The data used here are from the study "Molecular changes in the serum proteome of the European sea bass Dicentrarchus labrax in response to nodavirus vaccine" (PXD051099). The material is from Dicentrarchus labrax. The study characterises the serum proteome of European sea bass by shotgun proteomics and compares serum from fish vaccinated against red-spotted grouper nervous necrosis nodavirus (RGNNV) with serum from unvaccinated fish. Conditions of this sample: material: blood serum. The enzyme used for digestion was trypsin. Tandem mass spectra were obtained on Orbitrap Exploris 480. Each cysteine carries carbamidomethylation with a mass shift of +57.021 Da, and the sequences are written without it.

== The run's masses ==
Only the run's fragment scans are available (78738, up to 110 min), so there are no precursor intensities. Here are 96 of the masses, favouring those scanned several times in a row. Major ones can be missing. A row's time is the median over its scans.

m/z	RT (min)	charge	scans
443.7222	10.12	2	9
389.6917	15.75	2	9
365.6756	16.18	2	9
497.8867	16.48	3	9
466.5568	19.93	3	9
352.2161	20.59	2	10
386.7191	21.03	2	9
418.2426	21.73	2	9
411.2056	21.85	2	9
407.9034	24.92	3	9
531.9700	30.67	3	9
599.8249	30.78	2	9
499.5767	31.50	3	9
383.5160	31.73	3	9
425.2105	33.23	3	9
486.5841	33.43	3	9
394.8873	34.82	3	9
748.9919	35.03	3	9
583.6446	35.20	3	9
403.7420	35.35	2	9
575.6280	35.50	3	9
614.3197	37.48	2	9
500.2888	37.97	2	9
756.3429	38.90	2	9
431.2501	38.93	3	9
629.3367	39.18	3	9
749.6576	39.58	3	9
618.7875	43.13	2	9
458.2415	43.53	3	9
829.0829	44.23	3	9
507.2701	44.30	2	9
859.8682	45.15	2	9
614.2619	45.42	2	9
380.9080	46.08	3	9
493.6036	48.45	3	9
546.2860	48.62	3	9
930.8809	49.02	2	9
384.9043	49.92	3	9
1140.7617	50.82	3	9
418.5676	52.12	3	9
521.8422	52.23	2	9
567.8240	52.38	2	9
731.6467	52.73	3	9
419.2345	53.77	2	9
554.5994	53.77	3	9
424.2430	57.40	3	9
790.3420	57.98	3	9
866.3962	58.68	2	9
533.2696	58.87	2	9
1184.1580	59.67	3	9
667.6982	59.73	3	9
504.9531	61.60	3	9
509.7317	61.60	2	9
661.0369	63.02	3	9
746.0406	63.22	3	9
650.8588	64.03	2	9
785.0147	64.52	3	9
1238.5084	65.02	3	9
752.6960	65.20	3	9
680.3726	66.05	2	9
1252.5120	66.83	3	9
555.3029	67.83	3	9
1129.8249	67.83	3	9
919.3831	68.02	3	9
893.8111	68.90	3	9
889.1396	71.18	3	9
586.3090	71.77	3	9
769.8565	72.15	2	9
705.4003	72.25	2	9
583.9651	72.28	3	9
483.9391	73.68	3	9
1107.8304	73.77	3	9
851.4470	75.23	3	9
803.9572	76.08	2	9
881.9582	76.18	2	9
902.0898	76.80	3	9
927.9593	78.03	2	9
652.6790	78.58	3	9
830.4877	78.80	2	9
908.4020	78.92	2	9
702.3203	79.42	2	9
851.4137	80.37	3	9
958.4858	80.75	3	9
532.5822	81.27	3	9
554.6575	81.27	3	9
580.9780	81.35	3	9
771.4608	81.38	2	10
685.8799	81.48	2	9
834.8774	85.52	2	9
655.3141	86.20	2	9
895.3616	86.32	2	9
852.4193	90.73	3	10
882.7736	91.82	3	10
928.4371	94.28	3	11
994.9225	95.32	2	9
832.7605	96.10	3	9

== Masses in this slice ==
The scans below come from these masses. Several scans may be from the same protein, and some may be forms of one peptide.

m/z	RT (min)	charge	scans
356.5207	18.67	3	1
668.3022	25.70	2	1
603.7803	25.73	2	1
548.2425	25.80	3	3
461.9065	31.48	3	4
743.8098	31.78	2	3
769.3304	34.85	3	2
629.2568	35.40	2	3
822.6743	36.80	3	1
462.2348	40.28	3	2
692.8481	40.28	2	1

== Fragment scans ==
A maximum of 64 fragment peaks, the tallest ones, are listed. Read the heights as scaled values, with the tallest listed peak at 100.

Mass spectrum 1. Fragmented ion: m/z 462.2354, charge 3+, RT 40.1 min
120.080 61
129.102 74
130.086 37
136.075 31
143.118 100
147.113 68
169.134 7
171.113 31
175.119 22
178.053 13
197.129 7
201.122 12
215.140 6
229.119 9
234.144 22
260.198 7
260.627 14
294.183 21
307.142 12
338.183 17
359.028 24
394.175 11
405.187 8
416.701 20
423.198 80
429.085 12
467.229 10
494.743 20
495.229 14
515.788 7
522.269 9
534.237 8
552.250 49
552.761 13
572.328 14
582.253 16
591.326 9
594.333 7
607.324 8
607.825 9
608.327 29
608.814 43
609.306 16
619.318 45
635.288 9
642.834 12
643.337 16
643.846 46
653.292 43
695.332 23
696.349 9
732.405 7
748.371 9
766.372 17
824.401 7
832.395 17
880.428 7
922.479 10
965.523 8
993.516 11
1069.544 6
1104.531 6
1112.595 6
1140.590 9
Fragment matches: 147.11 (y1), 307.14 (y2), 394.18 (y3), 495.23 (y4), 552.25 (y5), 653.29 (y6), 766.37 (y7), 423.20 (b4), 260.63 (b5++), 619.32 (b6), 732.41 (b7), 129.10 (y1-H2O), 130.09 (y1-NH3), 534.24 (y5-H2O), 635.29 (y6-H2O), 748.37 (y7-H2O), 405.19 (b4-H2O), 591.33 (a6)
Interpretation: HN[Deamidated]GIPVLTGTSCK
How sure: very likely, 95%

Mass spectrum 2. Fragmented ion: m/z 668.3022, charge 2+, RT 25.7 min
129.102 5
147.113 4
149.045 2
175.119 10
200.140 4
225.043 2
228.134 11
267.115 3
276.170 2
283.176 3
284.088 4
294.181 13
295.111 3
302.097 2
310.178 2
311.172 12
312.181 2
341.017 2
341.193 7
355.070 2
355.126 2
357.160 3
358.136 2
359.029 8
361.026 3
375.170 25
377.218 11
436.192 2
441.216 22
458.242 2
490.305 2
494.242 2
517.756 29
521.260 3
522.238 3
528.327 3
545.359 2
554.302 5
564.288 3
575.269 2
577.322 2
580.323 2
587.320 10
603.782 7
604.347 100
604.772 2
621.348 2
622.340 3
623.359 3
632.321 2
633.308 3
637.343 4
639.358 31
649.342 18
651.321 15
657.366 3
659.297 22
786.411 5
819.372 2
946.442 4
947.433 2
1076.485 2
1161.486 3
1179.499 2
Fragment matches: 175.12 (y1), 517.76 (y8++), 575.27 (y9++), 603.78 (y10++), 302.10 (b3), 1161.49 (b10), 528.33 (y4-NH3), 657.37 (y5-NH3), 786.41 (y6-NH3), 946.44 (y7-NH3), 284.09 (b3-H2O), 355.13 (b4-H2O), 659.30 (precursor-H2O++)
Interpretation: EGDACEETLRR
How sure: near certain, 99%

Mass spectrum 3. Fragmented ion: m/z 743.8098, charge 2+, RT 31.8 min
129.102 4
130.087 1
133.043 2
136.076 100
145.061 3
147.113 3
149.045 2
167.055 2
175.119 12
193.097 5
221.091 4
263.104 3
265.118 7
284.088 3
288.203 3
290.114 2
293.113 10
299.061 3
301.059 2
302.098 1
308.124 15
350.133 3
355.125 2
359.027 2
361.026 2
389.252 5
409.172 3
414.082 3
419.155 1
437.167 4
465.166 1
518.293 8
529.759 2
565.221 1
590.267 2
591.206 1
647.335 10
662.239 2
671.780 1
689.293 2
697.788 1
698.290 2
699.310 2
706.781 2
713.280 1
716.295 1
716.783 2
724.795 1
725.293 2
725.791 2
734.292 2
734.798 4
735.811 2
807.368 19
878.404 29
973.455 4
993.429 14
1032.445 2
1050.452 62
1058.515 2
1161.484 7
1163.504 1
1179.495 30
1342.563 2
Fragment matches: 175.12 (y1), 288.20 (y2), 389.25 (y3), 518.29 (y4), 647.34 (y5), 807.37 (y6), 878.40 (y7), 993.43 (y8), 1050.45 (y9), 1179.50 (y10), 1342.56 (y11), 671.78 (y11++), 145.06 (b2), 308.12 (b3), 437.17 (b4), 1032.45 (y9-H2O), 1161.48 (y10-H2O), 290.11 (b3-H2O), 419.16 (b4-H2O), 591.21 (b6-H2O), 662.24 (b7-H2O), 409.17 (a4), 734.80 (precursor-H2O++), 193.10 (internal GY-CO), 221.09 (internal GY), 265.12 (internal YE-CO), 284.09 (internal EGD-H2O), 293.11 (internal YE), 302.10 (internal EGD), 350.13 (internal GYE), 133.04 (imm(C(cam))), 136.08 (imm(Y))
Interpretation: SGYEGDACEETLR
How sure: near certain, 99%

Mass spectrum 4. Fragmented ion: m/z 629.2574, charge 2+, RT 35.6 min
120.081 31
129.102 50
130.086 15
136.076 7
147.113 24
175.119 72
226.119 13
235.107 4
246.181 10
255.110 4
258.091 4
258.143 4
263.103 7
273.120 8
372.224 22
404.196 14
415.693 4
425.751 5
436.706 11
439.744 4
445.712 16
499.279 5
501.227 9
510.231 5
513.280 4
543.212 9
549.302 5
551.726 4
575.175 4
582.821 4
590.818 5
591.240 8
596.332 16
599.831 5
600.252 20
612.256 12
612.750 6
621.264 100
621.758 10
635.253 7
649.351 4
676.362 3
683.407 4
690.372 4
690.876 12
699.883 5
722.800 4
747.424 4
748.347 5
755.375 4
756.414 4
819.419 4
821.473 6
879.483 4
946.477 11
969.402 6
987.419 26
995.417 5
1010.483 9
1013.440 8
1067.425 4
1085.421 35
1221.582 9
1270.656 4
Fragment matches: 147.11 (y1), 404.20 (y3), 748.35 (y6), 995.42 (y8), 263.10 (b2), 129.10 (y1-H2O), 130.09 (y1-NH3), 235.11 (a2), 120.08 (imm(F))
Interpretation: FDSCICAPCK
How sure: very likely, 90%

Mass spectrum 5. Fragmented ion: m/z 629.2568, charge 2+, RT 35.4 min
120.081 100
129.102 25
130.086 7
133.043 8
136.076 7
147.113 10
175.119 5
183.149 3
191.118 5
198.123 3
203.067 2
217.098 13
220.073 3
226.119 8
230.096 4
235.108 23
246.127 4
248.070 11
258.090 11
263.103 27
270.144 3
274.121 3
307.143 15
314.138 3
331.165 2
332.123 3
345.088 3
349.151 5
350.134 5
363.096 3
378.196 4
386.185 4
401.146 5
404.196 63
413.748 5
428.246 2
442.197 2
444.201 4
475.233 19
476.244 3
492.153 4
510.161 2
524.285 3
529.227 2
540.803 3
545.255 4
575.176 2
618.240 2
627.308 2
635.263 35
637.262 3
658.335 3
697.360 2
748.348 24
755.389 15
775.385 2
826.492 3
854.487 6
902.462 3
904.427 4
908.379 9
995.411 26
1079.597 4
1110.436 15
Same precursor as scan 4 and at about the same time. The peaks in common include that scan's b2, y1, y3, y6 and y8.
Fragment matches: 147.11 (y1), 307.14 (y2), 404.20 (y3), 475.23 (y4), 635.26 (y5), 748.35 (y6), 908.38 (y7), 995.41 (y8), 1110.44 (y9), 263.10 (b2), 350.13 (b3), 510.16 (b4), 129.10 (y1-H2O), 130.09 (y1-NH3), 386.19 (y3-H2O), 618.24 (y5-NH3), 332.12 (b3-H2O), 492.15 (b4-H2O), 235.11 (a2), 203.07 (internal DS), 220.07 (internal SC-CO), 230.10 (internal PC-CO), 246.13 (internal CI-CO), 248.07 (internal SC), 258.09 (internal PC), 274.12 (internal CI), 345.09 (internal DSC-H2O), 363.10 (internal DSC), 120.08 (imm(F)), 133.04 (imm(C(cam)))
Interpretation: FDSCICAPCK
How sure: near certain, 99%

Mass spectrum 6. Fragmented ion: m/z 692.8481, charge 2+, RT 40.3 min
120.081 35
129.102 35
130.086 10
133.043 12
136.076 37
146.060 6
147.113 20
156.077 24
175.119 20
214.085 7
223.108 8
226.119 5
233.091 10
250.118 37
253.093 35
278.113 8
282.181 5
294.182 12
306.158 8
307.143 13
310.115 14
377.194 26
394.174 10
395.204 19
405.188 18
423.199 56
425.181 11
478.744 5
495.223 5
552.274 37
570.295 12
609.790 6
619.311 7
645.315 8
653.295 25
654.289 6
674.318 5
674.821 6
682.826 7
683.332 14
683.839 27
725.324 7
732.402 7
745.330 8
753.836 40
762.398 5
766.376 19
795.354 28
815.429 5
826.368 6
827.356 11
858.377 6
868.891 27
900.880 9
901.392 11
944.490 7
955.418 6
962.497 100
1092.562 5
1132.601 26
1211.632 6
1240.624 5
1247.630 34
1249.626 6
The same neutral mass as scan 1, in a different charge state and at about the same time. Shared peaks include scan 1's b4, b7, y1, y2, y3, y4, y6 and y7.
Fragment matches: 147.11 (y1), 307.14 (y2), 394.17 (y3), 495.22 (y4), 653.30 (y6), 766.38 (y7), 962.50 (y9), 1132.60 (y11), 1247.63 (y12), 253.09 (b2), 310.12 (b3), 423.20 (b4), 732.40 (b7), 129.10 (y1-H2O), 130.09 (y1-NH3), 944.49 (y9-H2O), 405.19 (b4-H2O), 395.20 (a4), 683.84 (precursor-H2O++), 133.04 (imm(C(cam)))
Interpretation: HN[Deamidated]GIPVLTGTSCK
How sure: near certain, 99%

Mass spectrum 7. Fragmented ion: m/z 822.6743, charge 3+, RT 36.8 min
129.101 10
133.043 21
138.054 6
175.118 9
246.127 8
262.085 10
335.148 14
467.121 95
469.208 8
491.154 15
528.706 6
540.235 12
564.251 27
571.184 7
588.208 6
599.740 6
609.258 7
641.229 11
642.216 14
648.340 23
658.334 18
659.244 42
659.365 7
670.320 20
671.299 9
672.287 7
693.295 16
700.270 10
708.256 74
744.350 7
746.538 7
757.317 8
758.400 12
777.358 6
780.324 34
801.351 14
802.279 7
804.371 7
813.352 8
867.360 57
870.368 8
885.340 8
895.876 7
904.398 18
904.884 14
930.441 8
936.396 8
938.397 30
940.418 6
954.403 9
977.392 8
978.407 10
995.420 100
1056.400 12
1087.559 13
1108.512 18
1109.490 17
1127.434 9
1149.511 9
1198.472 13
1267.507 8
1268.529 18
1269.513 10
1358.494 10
Fragment matches: 335.15 (y2), 564.25 (y4), 693.30 (y5), 780.32 (y6), 867.36 (y7), 938.40 (y8), 995.42 (y9), 1108.51 (y10), 1268.53 (y11), 904.40 (y18++), 262.09 (b2), 491.15 (b4), 588.21 (b5), 659.24 (b6), 885.34 (b8), 1056.40 (b11), 1127.43 (b12), 1198.47 (b13), 1358.49 (b14), 977.39 (y9-H2O), 895.88 (y18-NH3++), 571.18 (b5-NH3), 641.23 (b6-H2O), 642.22 (b6-NH3), 133.04 (imm(C(cam)))
Interpretation: TCDNPAPEGGGAACLGASSETQRC
How sure: near certain, 99%

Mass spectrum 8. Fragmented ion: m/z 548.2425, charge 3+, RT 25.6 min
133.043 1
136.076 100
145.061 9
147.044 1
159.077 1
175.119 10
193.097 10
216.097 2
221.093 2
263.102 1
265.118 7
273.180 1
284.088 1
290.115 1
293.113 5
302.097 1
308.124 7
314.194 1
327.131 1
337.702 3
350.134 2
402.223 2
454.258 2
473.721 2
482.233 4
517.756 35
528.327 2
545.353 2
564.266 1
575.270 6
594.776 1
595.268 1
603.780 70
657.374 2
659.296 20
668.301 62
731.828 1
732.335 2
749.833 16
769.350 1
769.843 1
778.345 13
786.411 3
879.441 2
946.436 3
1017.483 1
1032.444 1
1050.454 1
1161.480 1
Compared with scan 3, this peptide measures about 156.10 Da heavier. The peaks in common include scan 3's b2, b3 and y1. Shifted by that mass, divided by the ion's charge: that scan's y3 to 545.35 (y4 here), y11++ to 749.83 (y12++ here).
Fragment matches: 175.12 (y1), 545.35 (y4), 273.18 (y4++), 337.70 (y5++), 402.22 (y6++), 482.23 (y7++), 517.76 (y8++), 575.27 (y9++), 603.78 (y10++), 668.30 (y11++), 749.83 (y12++), 778.35 (y13++), 145.06 (b2), 308.12 (b3), 314.19 (y2-NH3), 528.33 (y4-NH3), 657.37 (y5-NH3), 786.41 (y6-NH3), 946.44 (y7-NH3), 473.72 (y7-NH3++), 1017.48 (y8-NH3), 594.78 (y10-H2O++), 595.27 (y10-NH3++), 659.30 (y11-H2O++), 290.12 (b3-H2O), 193.10 (internal GY-CO), 221.09 (internal GY), 265.12 (internal YE-CO), 284.09 (internal EGD-H2O), 293.11 (internal YE), 302.10 (internal EGD), 350.13 (internal GYE), 133.04 (imm(C(cam))), 136.08 (imm(Y))
Interpretation: SGYEGDACEETLRR
How sure: near certain, 99%

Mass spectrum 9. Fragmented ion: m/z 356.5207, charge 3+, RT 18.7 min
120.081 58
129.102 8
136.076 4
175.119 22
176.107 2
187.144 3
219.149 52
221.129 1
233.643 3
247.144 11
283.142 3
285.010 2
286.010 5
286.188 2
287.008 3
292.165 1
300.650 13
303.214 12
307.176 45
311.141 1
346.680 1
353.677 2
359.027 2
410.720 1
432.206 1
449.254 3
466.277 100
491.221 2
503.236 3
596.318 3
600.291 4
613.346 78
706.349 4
Fragment matches: -
Interpretation: not identified

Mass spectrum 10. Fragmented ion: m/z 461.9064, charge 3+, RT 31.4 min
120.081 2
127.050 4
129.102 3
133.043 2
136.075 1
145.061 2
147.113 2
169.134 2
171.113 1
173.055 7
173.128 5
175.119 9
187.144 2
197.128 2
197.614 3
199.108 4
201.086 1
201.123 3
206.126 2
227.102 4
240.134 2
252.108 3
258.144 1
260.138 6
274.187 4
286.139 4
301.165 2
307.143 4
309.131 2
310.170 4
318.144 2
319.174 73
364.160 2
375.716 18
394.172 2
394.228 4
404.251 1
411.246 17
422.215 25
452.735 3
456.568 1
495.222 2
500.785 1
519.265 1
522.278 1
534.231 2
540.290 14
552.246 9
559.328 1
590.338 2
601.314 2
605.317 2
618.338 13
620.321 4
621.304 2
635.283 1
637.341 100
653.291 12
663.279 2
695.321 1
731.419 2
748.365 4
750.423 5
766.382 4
Against scan 6, this peptide measures about 0.98 Da lighter. Shared peaks include that scan's y1, y2, y3, y4, y6 and y7. Moved by the same mass: scan 6's b2 to 252.11, b3 to 309.13, b4 to 422.22, b7 to 731.42.
Fragment matches: 147.11 (y1), 307.14 (y2), 394.17 (y3), 495.22 (y4), 552.25 (y5), 653.29 (y6), 766.38 (y7), 252.11 (b2), 309.13 (b3), 422.22 (b4), 519.27 (b5), 260.14 (b5++), 618.34 (b6), 731.42 (b7), 129.10 (y1-H2O), 534.23 (y5-H2O), 635.28 (y6-H2O), 318.14 (y6-H2O++), 748.37 (y7-H2O), 601.31 (b6-NH3), 590.34 (a6), 133.04 (imm(C(cam)))
Interpretation: HNGIPVLTGTSCK
How sure: near certain, 99%

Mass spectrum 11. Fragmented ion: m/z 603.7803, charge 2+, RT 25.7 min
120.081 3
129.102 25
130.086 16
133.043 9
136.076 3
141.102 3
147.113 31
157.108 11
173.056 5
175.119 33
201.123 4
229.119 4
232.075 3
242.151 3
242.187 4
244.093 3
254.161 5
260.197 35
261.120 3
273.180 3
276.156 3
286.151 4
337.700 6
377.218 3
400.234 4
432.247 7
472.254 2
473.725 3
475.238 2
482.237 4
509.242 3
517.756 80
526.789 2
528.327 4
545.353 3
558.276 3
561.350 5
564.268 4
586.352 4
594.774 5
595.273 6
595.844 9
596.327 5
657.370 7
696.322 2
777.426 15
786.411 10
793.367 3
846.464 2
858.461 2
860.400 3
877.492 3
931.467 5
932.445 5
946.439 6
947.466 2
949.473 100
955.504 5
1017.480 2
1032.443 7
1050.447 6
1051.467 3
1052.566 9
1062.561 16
Against scan 2, the neutral mass is about 129.04 Da lighter. Recurring here: scan 2's y1 and y8++. Shifted by that mass: scan 2's b3 to 173.06 (b2 here), b10 to 1032.44 (b9 here).
Fragment matches: 175.12 (y1), 545.35 (y4), 337.70 (y5++), 482.24 (y7++), 517.76 (y8++), 173.06 (b2), 244.09 (b3), 1032.44 (b9), 157.11 (y1-H2O), 528.33 (y4-NH3), 657.37 (y5-NH3), 786.41 (y6-NH3), 946.44 (y7-NH3), 473.73 (y7-NH3++), 1017.48 (y8-NH3), 509.24 (y8-NH3++), 594.77 (precursor-H2O++), 595.27 (precursor-NH3++), 133.04 (imm(C(cam)))
Interpretation: GDACEETLRR
How sure: near certain, 99%

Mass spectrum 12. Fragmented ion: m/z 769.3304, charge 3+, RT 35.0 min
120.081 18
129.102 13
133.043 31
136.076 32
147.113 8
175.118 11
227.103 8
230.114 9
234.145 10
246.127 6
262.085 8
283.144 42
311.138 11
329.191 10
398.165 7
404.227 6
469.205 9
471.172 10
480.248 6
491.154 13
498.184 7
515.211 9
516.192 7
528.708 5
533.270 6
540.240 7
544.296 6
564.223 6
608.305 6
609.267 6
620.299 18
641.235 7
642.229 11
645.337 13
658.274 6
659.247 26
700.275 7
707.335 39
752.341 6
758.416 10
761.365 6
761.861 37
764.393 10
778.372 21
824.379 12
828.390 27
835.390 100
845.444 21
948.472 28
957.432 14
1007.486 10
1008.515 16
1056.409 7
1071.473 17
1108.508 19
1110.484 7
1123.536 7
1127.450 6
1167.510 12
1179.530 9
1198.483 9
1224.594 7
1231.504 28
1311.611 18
Relative to scan 7, the neutral mass is about 160.03 Da lighter. The peaks in common include that scan's b2, b4, b6, b11, b12 and b13. Moved by the same mass: scan 7's y2 to 175.12 (y1 here), y4 to 404.23 (y3 here), y5 to 533.27 (y4 here), y6 to 620.30 (y5 here), y7 to 707.34 (y6 here).
Fragment matches: 175.12 (y1), 404.23 (y3), 533.27 (y4), 620.30 (y5), 707.34 (y6), 778.37 (y7), 835.39 (y8), 948.47 (y9), 1108.51 (y10), 1179.53 (y11), 824.38 (y17++), 262.09 (b2), 491.15 (b4), 659.25 (b6), 1056.41 (b11), 1127.45 (b12), 1198.48 (b13), 641.24 (b6-H2O), 642.23 (b6-NH3), 398.17 (internal DNPA), 469.21 (internal PEGGGA), 133.04 (imm(C(cam)))
Interpretation: TCDNPAPEGGGAACLGASSETQR
How sure: near certain, 99%

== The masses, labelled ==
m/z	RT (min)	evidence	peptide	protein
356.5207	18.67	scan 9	unknown	-
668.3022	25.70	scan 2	EGDACEETLRR	MACPF domain-containing protein (A0A8C4EN75)
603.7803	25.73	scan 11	GDACEETLRR	MACPF domain-containing protein (A0A8C4EN75)
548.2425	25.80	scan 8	SGYEGDACEETLRR	MACPF domain-containing protein (A0A8C4EN75)
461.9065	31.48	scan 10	HNGIPVLTGTSCK	MACPF domain-containing protein (A0A8C4EN75)
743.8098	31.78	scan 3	SGYEGDACEETLR	MACPF domain-containing protein (A0A8C4EN75)
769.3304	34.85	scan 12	TCDNPAPEGGGAACLGASSETQR	MACPF domain-containing protein (A0A8C4EN75)
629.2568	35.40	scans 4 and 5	FDSCICAPCK	MACPF domain-containing protein (A0A8C4EN75)
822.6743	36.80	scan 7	TCDNPAPEGGGAACLGASSETQRC	MACPF domain-containing protein (A0A8C4EN75)
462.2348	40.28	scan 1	HN[Deamidated]GIPVLTGTSCK	MACPF domain-containing protein (A0A8C4EN75)
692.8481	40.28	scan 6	HN[Deamidated]GIPVLTGTSCK	MACPF domain-containing protein (A0A8C4EN75)

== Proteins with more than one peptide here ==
- Scans 1, 2, 3, 4, 5, 6, 7, 8, 10, 11 and 12: 8 peptides of MACPF domain-containing protein (A0A8C4EN75). These scans cover residues 454-476, 481-494 and 521-544 of its 544 residues.